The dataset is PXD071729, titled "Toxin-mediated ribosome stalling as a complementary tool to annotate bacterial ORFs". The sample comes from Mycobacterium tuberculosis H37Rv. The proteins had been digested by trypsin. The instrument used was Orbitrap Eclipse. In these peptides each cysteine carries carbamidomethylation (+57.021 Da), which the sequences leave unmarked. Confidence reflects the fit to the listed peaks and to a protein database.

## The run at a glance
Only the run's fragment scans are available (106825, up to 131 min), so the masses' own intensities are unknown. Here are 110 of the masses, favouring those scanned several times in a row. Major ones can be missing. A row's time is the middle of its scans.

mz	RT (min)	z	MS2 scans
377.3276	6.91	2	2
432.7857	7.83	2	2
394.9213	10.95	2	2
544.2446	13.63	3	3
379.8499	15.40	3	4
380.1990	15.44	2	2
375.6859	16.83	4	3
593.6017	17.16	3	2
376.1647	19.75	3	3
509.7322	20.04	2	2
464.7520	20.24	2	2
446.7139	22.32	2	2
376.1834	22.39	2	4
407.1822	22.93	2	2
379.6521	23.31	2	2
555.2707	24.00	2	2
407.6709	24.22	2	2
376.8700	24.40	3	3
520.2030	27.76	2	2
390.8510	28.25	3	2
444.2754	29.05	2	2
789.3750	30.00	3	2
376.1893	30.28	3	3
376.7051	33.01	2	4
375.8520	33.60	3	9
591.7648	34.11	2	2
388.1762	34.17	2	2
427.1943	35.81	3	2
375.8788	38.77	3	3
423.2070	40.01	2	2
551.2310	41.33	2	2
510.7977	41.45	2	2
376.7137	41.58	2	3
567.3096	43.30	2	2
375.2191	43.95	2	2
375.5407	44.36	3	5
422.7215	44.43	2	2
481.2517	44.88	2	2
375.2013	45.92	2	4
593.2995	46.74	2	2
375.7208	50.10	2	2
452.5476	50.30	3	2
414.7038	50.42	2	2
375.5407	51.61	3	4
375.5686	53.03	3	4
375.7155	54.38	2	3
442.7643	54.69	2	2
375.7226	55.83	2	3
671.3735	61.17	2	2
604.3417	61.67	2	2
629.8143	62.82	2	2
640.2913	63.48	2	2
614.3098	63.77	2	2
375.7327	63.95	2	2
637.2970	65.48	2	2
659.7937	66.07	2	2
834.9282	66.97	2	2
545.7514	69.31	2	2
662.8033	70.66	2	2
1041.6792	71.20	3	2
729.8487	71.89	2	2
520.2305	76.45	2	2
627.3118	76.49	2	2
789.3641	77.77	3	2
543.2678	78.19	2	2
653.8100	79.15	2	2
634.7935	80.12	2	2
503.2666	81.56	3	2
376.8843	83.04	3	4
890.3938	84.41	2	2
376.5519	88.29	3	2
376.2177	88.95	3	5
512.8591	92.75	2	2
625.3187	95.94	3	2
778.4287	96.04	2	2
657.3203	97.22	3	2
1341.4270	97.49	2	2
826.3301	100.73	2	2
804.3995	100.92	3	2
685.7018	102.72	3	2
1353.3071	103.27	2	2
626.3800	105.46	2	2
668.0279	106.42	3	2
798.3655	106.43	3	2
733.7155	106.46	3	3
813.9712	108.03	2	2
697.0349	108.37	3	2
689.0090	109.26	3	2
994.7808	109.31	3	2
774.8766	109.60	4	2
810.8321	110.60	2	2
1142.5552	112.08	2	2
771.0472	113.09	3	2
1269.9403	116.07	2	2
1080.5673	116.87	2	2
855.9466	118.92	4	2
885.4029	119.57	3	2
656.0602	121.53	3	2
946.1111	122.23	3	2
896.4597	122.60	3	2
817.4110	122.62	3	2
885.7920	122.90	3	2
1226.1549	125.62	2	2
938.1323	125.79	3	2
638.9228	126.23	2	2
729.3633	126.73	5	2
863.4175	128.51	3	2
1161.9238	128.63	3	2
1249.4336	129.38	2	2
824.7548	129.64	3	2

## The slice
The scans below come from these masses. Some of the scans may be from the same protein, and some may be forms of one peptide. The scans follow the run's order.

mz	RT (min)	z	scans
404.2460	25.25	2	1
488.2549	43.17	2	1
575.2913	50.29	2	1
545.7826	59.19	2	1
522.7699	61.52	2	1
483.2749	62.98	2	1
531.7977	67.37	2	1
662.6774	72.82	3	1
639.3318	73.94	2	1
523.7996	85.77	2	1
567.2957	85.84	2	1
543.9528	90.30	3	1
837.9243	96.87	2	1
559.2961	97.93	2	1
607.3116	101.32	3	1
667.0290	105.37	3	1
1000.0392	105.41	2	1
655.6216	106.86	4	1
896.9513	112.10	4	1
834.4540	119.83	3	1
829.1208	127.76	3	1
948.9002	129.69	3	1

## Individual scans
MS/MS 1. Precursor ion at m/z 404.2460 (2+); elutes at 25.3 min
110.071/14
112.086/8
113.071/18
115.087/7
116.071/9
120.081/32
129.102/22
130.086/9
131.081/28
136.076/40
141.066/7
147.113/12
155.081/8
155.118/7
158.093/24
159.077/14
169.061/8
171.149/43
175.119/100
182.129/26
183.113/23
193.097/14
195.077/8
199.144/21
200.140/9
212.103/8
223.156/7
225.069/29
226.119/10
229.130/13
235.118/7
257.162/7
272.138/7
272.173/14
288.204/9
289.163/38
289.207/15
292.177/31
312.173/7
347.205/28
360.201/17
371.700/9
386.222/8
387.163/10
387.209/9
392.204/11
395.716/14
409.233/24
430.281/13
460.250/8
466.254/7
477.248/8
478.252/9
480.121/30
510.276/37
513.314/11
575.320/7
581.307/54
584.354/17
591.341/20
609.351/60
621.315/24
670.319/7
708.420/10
Peptide: VVVTPHR
Match confidence: very high, 99%
Source protein: 8-amino-7-oxononanoate synthase 1 (bioF1, P9WQ87)
Labelled peaks:
* 175.119 = y1
* 609.351 = y5
* 171.149 = a2
* 510.276 = y4
* 158.093 = y1-NH3
* 409.233 = y3
* 199.144 = b2
* 591.341 = y5-H2O
* 110.071 = immonium H
* 392.204 = y3-NH3
* 708.420 = y6
* 112.086 = immonium R-NH3
* 312.173 = y2

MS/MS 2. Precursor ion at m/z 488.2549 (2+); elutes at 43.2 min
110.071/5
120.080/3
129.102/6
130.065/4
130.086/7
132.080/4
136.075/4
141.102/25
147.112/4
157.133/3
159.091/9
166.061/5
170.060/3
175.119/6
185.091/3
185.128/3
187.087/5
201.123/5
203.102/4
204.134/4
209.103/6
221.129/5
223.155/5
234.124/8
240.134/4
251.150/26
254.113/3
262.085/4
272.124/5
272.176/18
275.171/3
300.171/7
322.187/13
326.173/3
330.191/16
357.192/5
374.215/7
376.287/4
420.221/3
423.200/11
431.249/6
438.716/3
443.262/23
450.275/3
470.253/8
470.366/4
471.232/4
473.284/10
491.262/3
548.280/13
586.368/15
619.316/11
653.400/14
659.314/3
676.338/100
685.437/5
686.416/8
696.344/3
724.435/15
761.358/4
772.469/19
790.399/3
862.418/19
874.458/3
Peptide: IWGAGATGSR
Match confidence: very high, 99%
Source protein: 8-amino-7-oxononanoate synthase 1 (bioF1, P9WQ87)
Labelled peaks:
* 676.338 = y8
* 862.418 = y9
* 272.176 = a2
* 548.280 = y6
* 423.200 = y9-NH3^2
* 619.316 = y7
* 159.091 = immonium W
* 300.171 = b2
* 175.119 = y1
* 357.192 = b3
* 696.344 = b8-H2O
* 420.221 = y4
* 659.314 = y8-NH3
* 491.262 = y5
Likely interfering peptide: LHAPLPAAGK (2+), giving y1 147.112, y2 204.134, b2 251.150, y3 275.171, b3 322.187, y5 443.262, y7 653.400, y8 724.435

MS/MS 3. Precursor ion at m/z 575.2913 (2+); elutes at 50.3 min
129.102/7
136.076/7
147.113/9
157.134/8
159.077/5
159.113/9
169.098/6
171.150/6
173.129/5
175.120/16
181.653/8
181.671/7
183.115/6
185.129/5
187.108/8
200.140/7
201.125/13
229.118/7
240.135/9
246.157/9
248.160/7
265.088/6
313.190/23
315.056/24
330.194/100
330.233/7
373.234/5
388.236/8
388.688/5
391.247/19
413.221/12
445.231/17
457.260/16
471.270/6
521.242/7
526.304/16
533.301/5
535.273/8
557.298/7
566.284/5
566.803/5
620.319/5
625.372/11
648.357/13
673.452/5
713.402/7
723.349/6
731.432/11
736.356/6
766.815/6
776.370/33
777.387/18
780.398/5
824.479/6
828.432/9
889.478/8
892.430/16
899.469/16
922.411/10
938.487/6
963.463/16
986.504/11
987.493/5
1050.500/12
Peptide: SLPGM[Oxidation]LM[Oxidation]AAAR
Match confidence: high, 90%
Source protein: Dihydroxy-acid dehydratase (ilvD, P9WKJ5)
Labelled peaks:
* 175.120 = y1
* 201.125 = b2
* 648.357 = y6
* 246.157 = y2
* 535.273 = y5
* 388.236 = y4
* 183.115 = b2-H2O
* 471.270 = y5-CH4SO
* 173.129 = a2
* 566.284 = p-H2O^2

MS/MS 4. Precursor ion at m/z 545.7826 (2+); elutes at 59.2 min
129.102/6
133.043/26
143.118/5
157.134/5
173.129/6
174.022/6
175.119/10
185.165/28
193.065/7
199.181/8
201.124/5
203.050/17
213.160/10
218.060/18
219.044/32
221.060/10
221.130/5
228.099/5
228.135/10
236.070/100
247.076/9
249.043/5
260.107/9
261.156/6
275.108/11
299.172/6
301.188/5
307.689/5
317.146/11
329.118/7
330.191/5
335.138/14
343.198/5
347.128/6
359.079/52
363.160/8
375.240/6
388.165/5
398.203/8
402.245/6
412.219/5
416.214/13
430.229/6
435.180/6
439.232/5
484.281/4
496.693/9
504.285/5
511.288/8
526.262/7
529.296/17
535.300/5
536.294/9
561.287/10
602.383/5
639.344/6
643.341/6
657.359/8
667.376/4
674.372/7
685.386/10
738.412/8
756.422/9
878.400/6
Peptide: LVSSAAVGAVCG
Match confidence: high, 90%
Source protein: Dihydroxy-acid dehydratase (ilvD, P9WKJ5)
Labelled peaks:
* 236.070 = y2
* 185.165 = a2
* 133.043 = immonium C(cam)
* 218.060 = y2-H2O
* 529.296 = b6
* 335.138 = y3
* 317.146 = int(SSAA)
* 228.135 = int(AVG)
* 685.386 = b8
* 213.160 = b2
* 756.422 = b9
* 511.288 = b6-H2O
* 738.412 = b9-H2O
* 299.172 = int(AAVG)
* 878.400 = y10
* 388.165 = y4-H2O
* 667.376 = b8-H2O

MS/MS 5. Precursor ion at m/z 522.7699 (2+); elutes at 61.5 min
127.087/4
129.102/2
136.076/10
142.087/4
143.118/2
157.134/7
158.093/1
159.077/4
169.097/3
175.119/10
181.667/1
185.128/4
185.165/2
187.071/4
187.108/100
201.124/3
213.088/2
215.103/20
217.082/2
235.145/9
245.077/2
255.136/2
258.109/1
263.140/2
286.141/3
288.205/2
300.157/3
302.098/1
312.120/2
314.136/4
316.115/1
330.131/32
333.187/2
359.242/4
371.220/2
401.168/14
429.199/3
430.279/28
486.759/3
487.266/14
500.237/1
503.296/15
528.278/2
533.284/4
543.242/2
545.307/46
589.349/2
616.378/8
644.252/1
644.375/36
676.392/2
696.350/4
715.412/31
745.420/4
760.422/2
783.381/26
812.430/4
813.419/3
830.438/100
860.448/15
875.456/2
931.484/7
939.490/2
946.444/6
Peptide: DVDAVDAALR
Match confidence: very high, 99%
Source protein: 8-amino-7-oxononanoate synthase 1 (bioF1, P9WQ87)
Labelled peaks:
* 187.108 = a2
* 830.438 = y8
* 545.307 = y5
* 644.375 = y6
* 330.131 = b3
* 715.412 = y7
* 430.279 = y4
* 215.103 = b2
* 401.168 = b4
* 175.119 = y1
* 159.077 = int(DA-CO)
* 359.242 = y3
* 812.430 = y8-H2O
* 187.071 = int(DA)
* 286.141 = int(VDA)
* 813.419 = y8-NH3
* 312.120 = b3-H2O
* 288.205 = y2
* 528.278 = y5-NH3
* 158.093 = y1-NH3
* 258.109 = int(DAA)
* 500.237 = b5
Likely interfering peptide: LADELGISAR (2+), giving b2 185.128, b3 300.157, y3 333.187, b4 429.199, y5 503.296, y6 616.378, y7 745.420, y8 860.448, y9 931.484

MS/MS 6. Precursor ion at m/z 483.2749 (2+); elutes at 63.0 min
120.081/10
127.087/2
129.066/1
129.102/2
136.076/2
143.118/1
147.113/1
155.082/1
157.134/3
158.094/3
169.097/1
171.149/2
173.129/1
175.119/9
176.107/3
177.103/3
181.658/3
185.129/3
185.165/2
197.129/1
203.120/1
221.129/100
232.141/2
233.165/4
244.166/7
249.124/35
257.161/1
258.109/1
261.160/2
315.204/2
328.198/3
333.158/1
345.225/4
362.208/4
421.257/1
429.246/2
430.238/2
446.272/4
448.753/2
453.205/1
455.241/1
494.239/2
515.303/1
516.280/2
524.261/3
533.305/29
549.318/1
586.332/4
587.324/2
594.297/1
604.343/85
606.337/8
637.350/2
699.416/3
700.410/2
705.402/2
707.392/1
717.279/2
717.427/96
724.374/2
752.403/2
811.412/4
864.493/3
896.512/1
Peptide: TFIASTGLR
Match confidence: very high, 99%
Source protein: NAD(P)H dehydrogenase (quinone) (lpdA, P9WHH7)
Labelled peaks:
* 221.129 = a2
* 717.427 = y7
* 604.343 = y6
* 249.124 = b2
* 533.305 = y5
* 120.081 = immonium F
* 175.119 = y1
* 446.272 = y4
* 586.332 = y6-H2O
* 233.165 = int(FI-CO)
* 345.225 = y3
* 362.208 = b3
* 864.493 = y8
* 699.416 = y7-H2O
* 328.198 = y3-NH3
* 157.134 = int(IA-CO)
* 158.094 = y1-NH3
* 185.129 = int(IA)
* 516.280 = y5-NH3
* 261.160 = int(FI)
* 429.246 = y4-NH3
Likely interfering peptide: VVDGDGQAVGGAFVR (3+), giving y3 421.257, y5 549.318, y6 606.337, y7 705.402

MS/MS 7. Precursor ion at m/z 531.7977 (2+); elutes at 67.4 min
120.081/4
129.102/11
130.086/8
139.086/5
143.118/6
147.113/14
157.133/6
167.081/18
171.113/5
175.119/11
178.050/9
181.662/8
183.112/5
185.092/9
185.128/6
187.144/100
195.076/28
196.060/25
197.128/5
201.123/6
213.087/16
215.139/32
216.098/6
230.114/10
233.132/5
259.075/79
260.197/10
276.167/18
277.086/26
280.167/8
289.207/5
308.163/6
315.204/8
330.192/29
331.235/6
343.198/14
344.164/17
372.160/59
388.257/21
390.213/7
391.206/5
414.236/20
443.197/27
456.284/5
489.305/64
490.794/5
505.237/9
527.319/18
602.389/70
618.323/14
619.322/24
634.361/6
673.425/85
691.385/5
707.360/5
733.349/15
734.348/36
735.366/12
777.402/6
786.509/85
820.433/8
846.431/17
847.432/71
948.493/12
Peptide: EM[Oxidation]LAITGAIK
Match confidence: very high, 99%
Source protein: Dihydroxy-acid dehydratase (ilvD, P9WKJ5)
Labelled peaks:
* 673.425 = y7
* 786.509 = y8
* 259.075 = b2-H2O
* 602.389 = y6
* 489.305 = y5
* 372.160 = b3-H2O
* 443.197 = b4-H2O
* 277.086 = b2
* 388.257 = y4
* 213.087 = b2-CH4SO
* 343.198 = int(AITG)
* 147.113 = y1
* 129.102 = y1-H2O
* 260.197 = y2
* 230.114 = int(TGA)
* 130.086 = y1-NH3
* 157.133 = int(LA-CO)
* 185.128 = int(LA)
* 331.235 = y3
Likely interfering peptide: TLLDIDNTR (2+), giving y1 175.119, b2 215.139, y2 276.167, y3 390.213, y4 505.237, y5 618.323, y6 733.349, y7 846.431

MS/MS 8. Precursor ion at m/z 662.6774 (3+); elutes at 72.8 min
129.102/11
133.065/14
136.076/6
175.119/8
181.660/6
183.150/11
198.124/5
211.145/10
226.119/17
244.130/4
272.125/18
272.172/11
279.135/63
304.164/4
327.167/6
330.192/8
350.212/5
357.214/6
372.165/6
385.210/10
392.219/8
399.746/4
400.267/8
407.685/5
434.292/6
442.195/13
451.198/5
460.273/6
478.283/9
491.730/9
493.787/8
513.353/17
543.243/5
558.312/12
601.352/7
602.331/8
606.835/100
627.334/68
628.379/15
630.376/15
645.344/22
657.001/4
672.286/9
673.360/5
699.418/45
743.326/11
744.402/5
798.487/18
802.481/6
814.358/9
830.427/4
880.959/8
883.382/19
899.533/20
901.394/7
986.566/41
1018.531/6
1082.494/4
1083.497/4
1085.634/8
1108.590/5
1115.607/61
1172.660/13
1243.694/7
Peptide: PQTTDEAASVSTVADIKPR
Match confidence: very high, 99%
Source protein: Dihydroxy-acid dehydratase (ilvD, P9WKJ5)
Labelled peaks:
* 699.418 = y6
* 986.566 = y9
* 899.533 = y8
* 883.382 = b9-H2O
* 798.487 = y7
* 272.125 = int(EAA)
* 513.353 = y4
* 226.119 = b2
* 628.379 = y5
* 1172.660 = y11
* 272.172 = y2
* 743.326 = b7
* 814.358 = b8
* 672.286 = b6
* 880.959 = y17^2
* 1085.634 = y10
* 400.267 = y3
* 175.119 = y1
* 493.787 = y9^2
* 901.394 = b9
* 1243.694 = y12
* 357.214 = int(DIK)
* 327.167 = b3
* 543.243 = b5
* 350.212 = y6^2
* 198.124 = a2
* 399.746 = y7^2
* 830.427 = y16^2
* 657.001 = p-NH3^3

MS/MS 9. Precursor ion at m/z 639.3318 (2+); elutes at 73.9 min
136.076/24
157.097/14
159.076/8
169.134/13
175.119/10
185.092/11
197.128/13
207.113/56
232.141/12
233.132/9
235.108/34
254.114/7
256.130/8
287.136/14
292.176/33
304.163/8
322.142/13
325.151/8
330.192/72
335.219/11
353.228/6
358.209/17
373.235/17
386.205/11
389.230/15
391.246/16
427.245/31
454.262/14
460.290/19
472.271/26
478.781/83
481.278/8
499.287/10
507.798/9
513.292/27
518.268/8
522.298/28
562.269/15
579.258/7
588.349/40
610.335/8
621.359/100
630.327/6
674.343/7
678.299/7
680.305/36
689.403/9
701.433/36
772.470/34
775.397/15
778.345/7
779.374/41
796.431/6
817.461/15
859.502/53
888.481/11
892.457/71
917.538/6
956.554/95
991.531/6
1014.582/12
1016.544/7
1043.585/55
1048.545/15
Peptide: TGAGVLVTMTDGR
Match confidence: very high, 99%
Source protein: NAD(P)H dehydrogenase (quinone) (lpdA, P9WHH7)
Labelled peaks:
* 892.457 = y8
* 779.374 = y7
* 680.305 = y6
* 358.209 = a5
* 1048.545 = y10
* 287.136 = b4
* 232.141 = y2
* 386.205 = b5
* 175.119 = y1
* 499.287 = b6
* 481.278 = b6-H2O
* 159.076 = b2
* 579.258 = y5
* 630.327 = p-H2O^2
* 991.531 = y9
Likely interfering peptide: AYSPSALQTLAR (2+), giving b2 235.108, b3 322.142, y4 460.290, y5 588.349, y6 701.433, y7 772.470, y8 859.502, y9 956.554, y10 1043.585

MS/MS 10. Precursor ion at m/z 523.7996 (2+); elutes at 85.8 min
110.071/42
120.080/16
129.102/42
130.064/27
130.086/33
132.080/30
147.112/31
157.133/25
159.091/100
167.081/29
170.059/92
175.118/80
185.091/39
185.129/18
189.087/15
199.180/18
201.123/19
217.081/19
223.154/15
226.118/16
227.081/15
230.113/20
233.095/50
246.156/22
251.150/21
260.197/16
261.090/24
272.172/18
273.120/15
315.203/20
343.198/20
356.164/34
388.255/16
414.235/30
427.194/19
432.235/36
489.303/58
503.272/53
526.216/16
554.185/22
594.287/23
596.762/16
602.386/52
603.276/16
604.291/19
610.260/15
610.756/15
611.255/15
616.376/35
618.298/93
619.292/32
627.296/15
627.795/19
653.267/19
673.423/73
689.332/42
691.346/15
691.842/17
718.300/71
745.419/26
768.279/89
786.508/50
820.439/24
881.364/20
Compared with scan 7, the neutral mass is about 16.00 Da lighter. The peaks in common include scan 7's y1, y2, y4, y5, y6, y7 and y8. Moved by the same mass: scan 7's b2 to 261.090.
Peptide: EMLAITGAIK
Match confidence: very high, 99%
Source protein: Dihydroxy-acid dehydratase (ilvD, P9WKJ5)
Labelled peaks:
* 673.423 = y7
* 489.303 = y5
* 602.386 = y6
* 233.095 = a2
* 786.508 = y8
* 129.102 = y1-H2O
* 356.164 = b3-H2O
* 130.086 = y1-NH3
* 147.112 = y1
* 261.090 = b2
* 343.198 = int(AITG)
* 230.113 = int(TGA)
* 388.255 = y4
* 260.197 = y2
Likely interfering peptide: ADDHDVDLADAWAR (3+), giving y1 175.118, y2 246.156, y3 432.235, y4 503.272, b5 554.185, y5 618.298, y6 689.332, b7 768.279, b8 881.364

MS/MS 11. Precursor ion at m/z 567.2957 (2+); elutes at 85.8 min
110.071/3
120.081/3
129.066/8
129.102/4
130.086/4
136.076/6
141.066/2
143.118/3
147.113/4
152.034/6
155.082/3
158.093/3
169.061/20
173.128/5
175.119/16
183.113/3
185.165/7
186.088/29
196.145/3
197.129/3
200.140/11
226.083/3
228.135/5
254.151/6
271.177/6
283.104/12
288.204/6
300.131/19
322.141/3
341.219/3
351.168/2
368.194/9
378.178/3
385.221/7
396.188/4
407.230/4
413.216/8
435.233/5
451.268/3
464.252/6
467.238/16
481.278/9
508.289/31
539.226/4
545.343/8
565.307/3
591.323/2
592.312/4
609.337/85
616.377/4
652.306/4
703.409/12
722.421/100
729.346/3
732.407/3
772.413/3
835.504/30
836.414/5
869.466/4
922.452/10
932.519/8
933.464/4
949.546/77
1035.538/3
Peptide: SLPGMLM[Oxidation]AAAR
Match confidence: low, 50%
Next best: SLPGM[Oxidation]LMAAAR [low, 40%]
Same sequence; the site is what is uncertain.
Source protein: Dihydroxy-acid dehydratase (ilvD, P9WKJ5)
Labelled peaks, assuming the first:
* 467.238 = y9^2
* 175.119 = y1
* 836.414 = y8
* 173.128 = a2
* 869.466 = y9-CH4SO
* 933.464 = y9
* 772.413 = y8-CH4SO
* 183.113 = b2-H2O
* 158.093 = y1-NH3
Likely interfering peptide: GQNLLTGYIR (2+), giving b2 186.088, y2 288.204, b3 300.131, b4 413.216, y3 451.268, y4 508.289, y5 609.337, y6 722.421, y7 835.504, y8 949.546

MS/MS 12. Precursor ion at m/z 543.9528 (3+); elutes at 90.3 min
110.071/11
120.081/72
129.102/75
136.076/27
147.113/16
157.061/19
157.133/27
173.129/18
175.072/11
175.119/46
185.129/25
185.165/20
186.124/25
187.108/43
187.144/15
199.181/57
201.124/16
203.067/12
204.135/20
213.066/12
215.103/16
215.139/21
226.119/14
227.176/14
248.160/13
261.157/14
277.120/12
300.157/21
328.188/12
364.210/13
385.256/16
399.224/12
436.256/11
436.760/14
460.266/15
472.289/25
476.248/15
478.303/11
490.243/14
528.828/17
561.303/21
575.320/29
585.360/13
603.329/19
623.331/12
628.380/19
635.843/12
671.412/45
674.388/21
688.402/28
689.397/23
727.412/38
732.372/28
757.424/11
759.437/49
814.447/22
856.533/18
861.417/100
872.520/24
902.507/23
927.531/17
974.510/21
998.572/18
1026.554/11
Peptide: IAM[Oxidation]YHALGEGVSPIR
Match confidence: very high, 99%
Source protein: NAD(P)H dehydrogenase (quinone) (lpdA, P9WHH7)
Labelled peaks:
* 175.119 = y1
* 136.076 = immonium Y
* 157.133 = a2
* 472.289 = y4
* 185.129 = b2
* 814.447 = y8
* 628.380 = y6
* 998.572 = y10
* 927.531 = y9
* 385.256 = y3
* 110.071 = immonium H
* 757.424 = y7
Likely interfering peptide: LIEELWER (2+), giving b2 227.176, y3 490.243, y4 603.329, y5 732.372, y6 861.417

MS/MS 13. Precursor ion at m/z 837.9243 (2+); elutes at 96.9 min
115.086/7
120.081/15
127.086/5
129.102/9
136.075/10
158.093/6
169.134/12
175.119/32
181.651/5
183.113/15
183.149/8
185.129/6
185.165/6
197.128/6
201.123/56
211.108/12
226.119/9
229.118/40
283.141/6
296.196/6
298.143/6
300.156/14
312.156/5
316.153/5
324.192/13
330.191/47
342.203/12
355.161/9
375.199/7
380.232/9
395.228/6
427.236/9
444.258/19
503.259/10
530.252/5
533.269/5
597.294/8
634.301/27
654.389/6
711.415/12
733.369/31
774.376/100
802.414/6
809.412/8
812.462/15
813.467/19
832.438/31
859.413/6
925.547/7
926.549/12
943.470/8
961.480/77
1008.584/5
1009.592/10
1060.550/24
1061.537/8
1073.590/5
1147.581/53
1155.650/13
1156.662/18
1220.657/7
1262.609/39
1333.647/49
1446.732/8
Peptide: EVIADSVEVVMQAER
Match confidence: very high, 99%
Source protein: Dihydroxy-acid dehydratase (ilvD, P9WKJ5)
Labelled peaks:
* 961.480 = y8
* 201.123 = a2
* 1147.581 = y10
* 1333.647 = y12
* 229.118 = b2
* 1262.609 = y11
* 175.119 = y1
* 733.369 = y6
* 832.438 = y7
* 634.301 = y5
* 1060.550 = y9
* 300.156 = int(IAD)
* 324.192 = b3-H2O
* 211.108 = b2-H2O
* 342.203 = b3
* 503.259 = y4
* 1446.732 = y13
* 943.470 = y8-H2O
* 597.294 = b6-H2O
* 375.199 = y3
* 395.228 = b4-H2O
* 158.093 = y1-NH3
* 185.129 = int(IA)
* 298.143 = int(SVE-H2O)
* 316.153 = int(SVE)
Likely interfering peptide: AADPVFM[Oxidation]LTGPIPATR (2+), giving b4 355.161, y4 444.258, y7 711.415, y8 812.462, y9 925.547

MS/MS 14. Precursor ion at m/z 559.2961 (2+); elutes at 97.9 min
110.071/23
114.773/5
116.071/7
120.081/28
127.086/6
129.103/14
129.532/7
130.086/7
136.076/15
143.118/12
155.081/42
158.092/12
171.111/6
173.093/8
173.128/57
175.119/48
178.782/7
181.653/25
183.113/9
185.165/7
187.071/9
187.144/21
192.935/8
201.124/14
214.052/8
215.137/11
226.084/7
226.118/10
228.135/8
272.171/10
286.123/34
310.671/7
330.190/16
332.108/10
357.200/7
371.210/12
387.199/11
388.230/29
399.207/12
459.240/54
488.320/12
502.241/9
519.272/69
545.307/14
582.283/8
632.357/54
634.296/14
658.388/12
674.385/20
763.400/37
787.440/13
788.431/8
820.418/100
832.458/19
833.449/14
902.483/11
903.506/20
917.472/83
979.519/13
Compared with scan 3, this peptide measures about 31.99 Da lighter. Shared peaks include that scan's b2, y1 and y4.
Peptide: SLPGMLMAAAR
Match confidence: very high, 99%
Source protein: Dihydroxy-acid dehydratase (ilvD, P9WKJ5)
Labelled peaks:
* 820.418 = y8
* 917.472 = y9
* 519.272 = y5
* 173.128 = a2
* 632.357 = y6
* 459.240 = y9^2
* 175.119 = y1
* 155.081 = int(PG)
* 763.400 = y7
* 286.123 = int(PGM)
* 388.230 = y4
* 201.124 = b2
* 399.207 = int(LPGM)
* 158.092 = y1-NH3
* 502.241 = y5-NH3
* 183.113 = b2-H2O
* 127.086 = int(PG-CO)

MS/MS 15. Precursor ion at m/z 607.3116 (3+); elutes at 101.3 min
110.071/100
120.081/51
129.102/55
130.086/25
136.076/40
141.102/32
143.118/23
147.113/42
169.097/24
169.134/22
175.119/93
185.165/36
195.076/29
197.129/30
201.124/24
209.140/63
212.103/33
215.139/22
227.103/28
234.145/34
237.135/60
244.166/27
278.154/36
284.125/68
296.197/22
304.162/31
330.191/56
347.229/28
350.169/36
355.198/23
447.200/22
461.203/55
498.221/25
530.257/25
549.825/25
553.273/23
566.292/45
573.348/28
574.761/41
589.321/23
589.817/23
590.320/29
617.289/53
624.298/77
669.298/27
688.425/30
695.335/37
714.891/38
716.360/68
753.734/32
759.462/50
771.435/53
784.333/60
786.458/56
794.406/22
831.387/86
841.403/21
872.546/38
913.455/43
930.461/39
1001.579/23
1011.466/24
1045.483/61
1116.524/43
Peptide: HVMSDVDHIGGVPVVMK
Match confidence: very high, 99%
Source protein: Dihydroxy-acid dehydratase (ilvD, P9WKJ5)
Labelled peaks:
* 110.071 = immonium H
* 624.298 = b12^2
* 209.140 = a2
* 784.333 = b7
* 237.135 = b2
* 786.458 = y8
* 461.203 = b8^2
* 129.102 = y1-H2O
* 147.113 = y1
* 574.761 = b11^2
* 350.169 = b3-H2O
* 278.154 = y2
* 573.348 = y5
* 669.298 = b6
* 130.086 = y1-NH3
* 296.197 = int(VPV)
Likely interfering peptide: NPELADLLLSK (2+), giving b2 212.103, y2 234.145, y3 347.229, y6 688.425, y7 759.462, y8 872.546

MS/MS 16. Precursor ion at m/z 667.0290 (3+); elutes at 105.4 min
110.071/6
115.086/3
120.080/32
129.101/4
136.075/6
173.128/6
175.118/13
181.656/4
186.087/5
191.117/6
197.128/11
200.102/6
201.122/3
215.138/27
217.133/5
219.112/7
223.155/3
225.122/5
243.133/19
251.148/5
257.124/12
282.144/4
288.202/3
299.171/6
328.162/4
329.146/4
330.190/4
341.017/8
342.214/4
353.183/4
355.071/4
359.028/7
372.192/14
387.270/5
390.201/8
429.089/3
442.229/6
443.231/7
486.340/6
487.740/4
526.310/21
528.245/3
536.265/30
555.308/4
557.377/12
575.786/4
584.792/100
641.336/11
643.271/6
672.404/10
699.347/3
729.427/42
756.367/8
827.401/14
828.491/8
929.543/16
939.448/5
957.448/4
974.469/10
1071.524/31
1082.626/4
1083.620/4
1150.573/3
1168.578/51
Peptide: AALDALEDGTITVGDAVVIR
Match confidence: very high, 99%
Source protein: Dihydroxy-acid dehydratase (ilvD, P9WKJ5)
Labelled peaks:
* 729.427 = y7
* 929.543 = y9
* 175.118 = y1
* 557.377 = y5
* 672.404 = y6
* 828.491 = y8
* 442.229 = b5
* 486.340 = y4
* 939.448 = b10-H2O
* 387.270 = y3
* 957.448 = b10
* 353.183 = b4-H2O
* 555.308 = b6
* 288.202 = y2
* 115.086 = a2
Likely interfering peptide: ELFAAQGLPPFADDHITR (3+), giving b2 243.133, b3 390.201, y4 526.310, y5 641.336, y6 756.367, y7 827.401, y8 974.469, y9 1071.524, y10 1168.578

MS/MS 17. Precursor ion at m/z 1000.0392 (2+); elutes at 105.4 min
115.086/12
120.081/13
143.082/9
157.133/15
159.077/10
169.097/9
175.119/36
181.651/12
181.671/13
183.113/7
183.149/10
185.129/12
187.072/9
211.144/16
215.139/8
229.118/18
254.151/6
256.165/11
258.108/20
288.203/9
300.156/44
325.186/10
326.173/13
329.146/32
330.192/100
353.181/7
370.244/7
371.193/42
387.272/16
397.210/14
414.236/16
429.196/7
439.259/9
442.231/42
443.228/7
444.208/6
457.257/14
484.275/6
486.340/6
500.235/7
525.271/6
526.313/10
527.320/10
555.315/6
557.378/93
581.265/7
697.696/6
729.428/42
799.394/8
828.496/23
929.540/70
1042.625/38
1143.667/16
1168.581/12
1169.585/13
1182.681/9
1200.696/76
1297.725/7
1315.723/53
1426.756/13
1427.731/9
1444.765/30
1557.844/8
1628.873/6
The same neutral mass as scan 16, in a different charge state and at about the same time. Shared peaks include scan 16's y1, y2, y3, y4, y5, y7, y8 and y9.
Peptide: AALDALEDGTITVGDAVVIR
Match confidence: very high, 99%
Source protein: Dihydroxy-acid dehydratase (ilvD, P9WKJ5)
Labelled peaks:
* 557.378 = y5
* 1200.696 = y12
* 929.540 = y9
* 1315.723 = y13
* 300.156 = int(ALD)
* 729.428 = y7
* 442.231 = b5
* 371.193 = b4
* 1042.625 = y10
* 175.119 = y1
* 1444.765 = y14
* 828.496 = y8
* 229.118 = int(LD)
* 387.272 = y3
* 414.236 = a5
* 1143.667 = y11
* 157.133 = int(AL-CO)
* 1426.756 = y14-H2O
* 185.129 = int(AL)
* 115.086 = a2
* 256.165 = b3
* 527.320 = a6
* 159.077 = int(GT)
* 143.082 = b2
* 187.072 = int(DA)
* 288.203 = y2
* 1427.731 = y14-NH3
* 1182.681 = y12-H2O
* 1557.844 = y15
* 215.139 = int(TI)
* 370.244 = y3-NH3
* 429.196 = int(DALE)
* 1297.725 = y13-H2O
* 353.181 = b4-H2O
* 486.340 = y4
* 1628.873 = y16
* 555.315 = b6

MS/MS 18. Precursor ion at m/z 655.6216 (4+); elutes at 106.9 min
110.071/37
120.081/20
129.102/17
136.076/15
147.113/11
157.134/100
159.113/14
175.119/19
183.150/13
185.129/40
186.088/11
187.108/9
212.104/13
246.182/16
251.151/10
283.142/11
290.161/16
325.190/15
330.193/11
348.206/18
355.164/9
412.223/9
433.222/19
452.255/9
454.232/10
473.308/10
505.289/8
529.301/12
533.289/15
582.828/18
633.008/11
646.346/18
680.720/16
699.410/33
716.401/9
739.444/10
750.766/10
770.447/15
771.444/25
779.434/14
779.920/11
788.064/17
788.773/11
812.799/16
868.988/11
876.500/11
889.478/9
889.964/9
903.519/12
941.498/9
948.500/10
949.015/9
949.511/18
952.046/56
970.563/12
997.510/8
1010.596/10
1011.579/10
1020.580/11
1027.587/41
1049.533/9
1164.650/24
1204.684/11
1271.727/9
Peptide: ALANPIHPSGGITILHGSLAPEGAVVK
Match confidence: very high, 99%
Source protein: Dihydroxy-acid dehydratase (ilvD, P9WKJ5)
Labelled peaks:
* 157.134 = a2
* 952.046 = y20^2
* 1027.587 = y11
* 185.129 = b2
* 110.071 = immonium H
* 699.410 = y7
* 1164.650 = y12
* 348.206 = int(PIH)
* 582.828 = y12^2
* 129.102 = y1-H2O
* 246.182 = y2
* 680.720 = y21^3
* 770.447 = y8
* 325.190 = int(NPI)
* 212.104 = int(NP)
* 903.519 = y19^2
* 970.563 = y10
* 147.113 = y1
* 1020.580 = y21^2
* 788.773 = y24^3
* 186.088 = int(AN)
* 868.988 = b18^2
* 283.142 = int(ANP)
* 473.308 = y5
* 1011.579 = y21-H2O^2
* 454.232 = int(PEGAV)
* 750.766 = y23^3
* 251.151 = int(IH)
* 355.164 = int(APEG)
* 716.401 = b22^3
* 941.498 = b10-NH3
* 412.223 = int(PSGGI)
* 505.289 = y11-H2O^2

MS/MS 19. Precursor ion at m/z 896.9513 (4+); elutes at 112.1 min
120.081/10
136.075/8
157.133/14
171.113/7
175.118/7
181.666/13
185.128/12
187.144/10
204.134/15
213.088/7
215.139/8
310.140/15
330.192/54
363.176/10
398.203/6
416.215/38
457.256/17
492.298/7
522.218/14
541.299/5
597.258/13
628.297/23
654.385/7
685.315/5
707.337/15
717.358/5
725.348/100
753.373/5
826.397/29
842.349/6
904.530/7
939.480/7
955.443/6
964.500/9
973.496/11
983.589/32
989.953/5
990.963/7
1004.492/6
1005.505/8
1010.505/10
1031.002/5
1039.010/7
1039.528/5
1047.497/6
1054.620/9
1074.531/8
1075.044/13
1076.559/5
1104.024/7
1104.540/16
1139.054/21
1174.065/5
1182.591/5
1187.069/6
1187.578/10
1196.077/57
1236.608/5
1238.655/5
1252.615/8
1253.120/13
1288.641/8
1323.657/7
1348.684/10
Peptide: ALLDAGLLHGDCLTVTGHTMAENLAAITPPDPDGK
Match confidence: very high, 99%
Source protein: Dihydroxy-acid dehydratase (ilvD, P9WKJ5)
Labelled peaks:
* 725.348 = y7
* 1196.077 = b23^2
* 416.215 = y4
* 826.397 = y8
* 628.297 = y6
* 1139.054 = b22^2
* 310.140 = int(PPD)
* 707.337 = y7-H2O
* 204.134 = y2
* 157.133 = a2
* 522.218 = int(PPDPD)
* 1253.120 = b24^2 isotope
* 185.128 = b2
* 973.496 = b19^2
* 187.144 = int(LT-CO)
* 363.176 = y7^2
* 1187.578 = b23-NH3^2
* 1010.505 = y10
* 964.500 = b19-H2O^2
* 1252.615 = b24^2
* 215.139 = int(LT)
* 1074.531 = b21^2
* 654.385 = b7
* 213.088 = int(PD)
* 1323.657 = b26^2
* 904.530 = b9
* 939.480 = y9
* 171.113 = int(GL)
* 1039.010 = b20^2
* 398.203 = y4-H2O
* 1187.069 = b23-H2O^2
* 1236.608 = b12
* 1076.559 = b11
* 541.299 = b6

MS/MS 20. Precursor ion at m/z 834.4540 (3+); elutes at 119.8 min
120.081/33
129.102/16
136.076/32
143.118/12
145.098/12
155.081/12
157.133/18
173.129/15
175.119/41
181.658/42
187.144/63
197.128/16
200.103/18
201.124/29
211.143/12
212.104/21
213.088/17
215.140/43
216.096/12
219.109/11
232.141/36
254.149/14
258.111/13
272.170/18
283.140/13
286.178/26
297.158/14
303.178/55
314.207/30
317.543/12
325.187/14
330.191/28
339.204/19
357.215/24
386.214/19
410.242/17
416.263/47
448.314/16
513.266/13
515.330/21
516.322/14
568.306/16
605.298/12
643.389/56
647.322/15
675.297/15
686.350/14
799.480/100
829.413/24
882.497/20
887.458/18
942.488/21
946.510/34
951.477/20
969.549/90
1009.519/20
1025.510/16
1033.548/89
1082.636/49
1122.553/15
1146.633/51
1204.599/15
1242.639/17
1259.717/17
Peptide: TLAAAQSADITAQLLSM[Oxidation]GVQVIAGR
Match confidence: very high, 99%
Source protein: NAD(P)H dehydrogenase (quinone) (lpdA, P9WHH7)
Labelled peaks:
* 799.480 = y8
* 969.549 = y10-CH4SO
* 1033.548 = y10
* 187.144 = a2
* 643.389 = y6
* 303.178 = y3
* 1146.633 = y11
* 1082.636 = y11-CH4SO
* 416.263 = y4
* 215.140 = b2
* 175.119 = y1
* 232.141 = y2
* 946.510 = y9
* 314.207 = int(LLS)
* 201.124 = int(LS)
* 286.178 = b3
* 357.215 = b4
* 829.413 = b9
* 942.488 = b10
* 515.330 = y5
* 339.204 = b4-H2O
* 200.103 = int(AQ)
* 1259.717 = y12
* 1242.639 = b13
* 410.242 = b5-H2O
* 197.128 = b2-H2O
* 173.129 = int(LS-CO)
* 216.096 = int(QS)

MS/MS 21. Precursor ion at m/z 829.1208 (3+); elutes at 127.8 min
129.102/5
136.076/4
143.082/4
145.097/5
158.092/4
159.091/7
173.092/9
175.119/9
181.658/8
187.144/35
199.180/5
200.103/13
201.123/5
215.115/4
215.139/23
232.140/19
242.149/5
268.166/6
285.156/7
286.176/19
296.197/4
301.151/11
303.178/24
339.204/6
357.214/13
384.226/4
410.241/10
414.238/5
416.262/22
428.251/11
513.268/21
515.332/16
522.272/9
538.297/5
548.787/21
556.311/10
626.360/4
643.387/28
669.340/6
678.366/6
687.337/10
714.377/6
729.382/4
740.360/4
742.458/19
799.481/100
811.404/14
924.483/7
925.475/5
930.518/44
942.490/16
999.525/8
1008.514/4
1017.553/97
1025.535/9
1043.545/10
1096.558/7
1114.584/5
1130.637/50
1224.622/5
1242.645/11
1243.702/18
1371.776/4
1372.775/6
Compared with scan 20, this peptide measures about 16.00 Da lighter. The peaks in common include that scan's b13, y1, y2, y3, y4, y5, y6 and y8. Shifted by that mass: that scan's y9 to 930.518, y10 to 1017.553, y11 to 1130.637.
Peptide: TLAAAQSADITAQLLSMGVQVIAGR
Match confidence: very high, 99%
Source protein: NAD(P)H dehydrogenase (quinone) (lpdA, P9WHH7)
Labelled peaks:
* 799.481 = y8
* 1017.553 = y10
* 1130.637 = y11
* 930.518 = y9
* 187.144 = a2
* 643.387 = y6
* 303.178 = y3
* 215.139 = b2
* 416.262 = y4
* 742.458 = y7
* 286.176 = b3
* 232.140 = y2
* 515.332 = y5
* 942.490 = b10
* 811.404 = b9-H2O
* 200.103 = int(AQ)
* 357.214 = b4
* 301.151 = int(TAQ)
* 1242.645 = b13
* 428.251 = b5
* 410.241 = b5-H2O
* 1043.545 = b11
* 556.311 = b6
* 175.119 = y1
* 1025.535 = b11-H2O
* 173.092 = int(TA)
* 924.483 = b10-H2O
* 1096.558 = b12-H2O
* 285.156 = int(GVQ)
* 714.377 = b8
* 268.166 = b3-H2O
* 1372.775 = y13 isotope
* 339.204 = b4-H2O
* 242.149 = int(QL)
* 1114.584 = b12
* 145.097 = int(TA-CO)
* 538.297 = b6-H2O
* 1224.622 = b13-H2O
* 414.238 = int(ITAQ)
* 925.475 = b10-NH3
* 201.123 = int(LS)
* 1371.776 = y13
* 143.082 = int(AA)
* 626.360 = y6-NH3
* 215.115 = y2-NH3
* 384.226 = int(GVQV)
* 158.092 = y1-NH3

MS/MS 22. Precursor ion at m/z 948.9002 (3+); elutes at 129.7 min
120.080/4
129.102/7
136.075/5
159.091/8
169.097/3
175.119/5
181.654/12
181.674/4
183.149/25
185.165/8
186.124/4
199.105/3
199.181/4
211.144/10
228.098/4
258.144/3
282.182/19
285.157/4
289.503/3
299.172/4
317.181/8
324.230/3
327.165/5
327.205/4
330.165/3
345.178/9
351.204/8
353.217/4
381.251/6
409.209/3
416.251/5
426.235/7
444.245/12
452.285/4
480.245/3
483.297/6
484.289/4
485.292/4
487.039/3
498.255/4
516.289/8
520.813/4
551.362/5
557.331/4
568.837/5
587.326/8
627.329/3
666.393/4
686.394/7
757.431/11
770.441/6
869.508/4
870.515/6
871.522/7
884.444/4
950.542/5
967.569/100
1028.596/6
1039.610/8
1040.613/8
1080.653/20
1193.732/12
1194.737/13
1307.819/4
Peptide: STGVVIGGVVVAPIASELILPIAVAVQNR as its M+2 isotope
Match confidence: very high, 99%
Source protein: NAD(P)H dehydrogenase (quinone) (lpdA, P9WHH7)
Labelled peaks:
* 967.569 = y9
* 183.149 = int(PI-CO)
* 1080.653 = y10
* 282.182 = int(API)
* 1194.737 = y11 isotope
* 1193.732 = y11
* 444.245 = b5
* 757.431 = y7
* 211.144 = int(PI)
* 345.178 = b4
* 1040.613 = b12 isotope
* 587.326 = y5
* 317.181 = a4
* 516.289 = y4
* 1039.610 = b12
* 686.394 = y6
* 871.522 = y8 isotope
* 426.235 = b5-H2O
* 770.441 = b9
* 381.251 = int(VAPI)
* 870.515 = y8
* 175.119 = y1
* 950.542 = y9-NH3
* 416.251 = a5
* 327.165 = b4-H2O
* 228.098 = b3-H2O
* 557.331 = b6
* 484.289 = y9^2
* 299.172 = int(AVQ)
* 452.285 = int(PIAVA)
* 869.508 = b10
* 498.255 = int(PIASE)
* 327.205 = int(VIGG)
* 353.217 = int(APIA)
* 324.230 = int(ILP)
* 258.144 = int(TGV)
* 330.165 = int(SEL)
* 169.097 = int(AP)

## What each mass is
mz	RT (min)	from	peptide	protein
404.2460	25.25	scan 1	VVVTPHR	bioF1
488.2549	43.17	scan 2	IWGAGATGSR	bioF1
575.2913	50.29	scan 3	SLPGM[Oxidation]LM[Oxidation]AAAR	ilvD
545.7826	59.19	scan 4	LVSSAAVGAVCG	ilvD
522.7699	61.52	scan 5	DVDAVDAALR	bioF1
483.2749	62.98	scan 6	TFIASTGLR	lpdA
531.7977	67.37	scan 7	EM[Oxidation]LAITGAIK	ilvD
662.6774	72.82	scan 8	PQTTDEAASVSTVADIKPR	ilvD
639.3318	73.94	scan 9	TGAGVLVTMTDGR	lpdA
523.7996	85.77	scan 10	EMLAITGAIK	ilvD
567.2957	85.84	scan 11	SLPGMLM[Oxidation]AAAR (site uncertain)	ilvD
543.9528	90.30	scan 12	IAM[Oxidation]YHALGEGVSPIR	lpdA
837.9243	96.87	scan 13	EVIADSVEVVMQAER	ilvD
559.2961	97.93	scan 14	SLPGMLMAAAR	ilvD
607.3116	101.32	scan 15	HVMSDVDHIGGVPVVMK	ilvD
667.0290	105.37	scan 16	AALDALEDGTITVGDAVVIR	ilvD
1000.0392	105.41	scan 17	AALDALEDGTITVGDAVVIR	ilvD
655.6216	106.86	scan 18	ALANPIHPSGGITILHGSLAPEGAVVK	ilvD
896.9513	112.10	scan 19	ALLDAGLLHGDCLTVTGHTMAENLAAITPPDPDGK	ilvD
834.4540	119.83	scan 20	TLAAAQSADITAQLLSM[Oxidation]GVQVIAGR	lpdA
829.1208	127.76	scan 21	TLAAAQSADITAQLLSMGVQVIAGR	lpdA
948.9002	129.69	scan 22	STGVVIGGVVVAPIASELILPIAVAVQNR as its M+2 isotope	lpdA

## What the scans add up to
- Scans 1, 2 and 5: 3 peptides of 8-amino-7-oxononanoate synthase 1 (bioF1, P9WQ87). These scans cover residues 69-78 and 148-164 of its 386 residues.
- Scans 3, 4, 7, 8, 10, 11, 13, 14, 15, 16, 17, 18 and 19: 9 peptides of Dihydroxy-acid dehydratase (ilvD, P9WKJ5). These scans cover residues 2-20, 113-127, 140-150, 332-383, 387-413, 434-453, 465-474 and 564-575 of its 575 residues.
- Scans 6, 9, 12, 20, 21 and 22: 5 peptides of NAD(P)H dehydrogenase (quinone) (lpdA, P9WHH7). These scans cover residues 53-61, 92-116, 252-264, 334-348 and 409-437 of its 493 residues.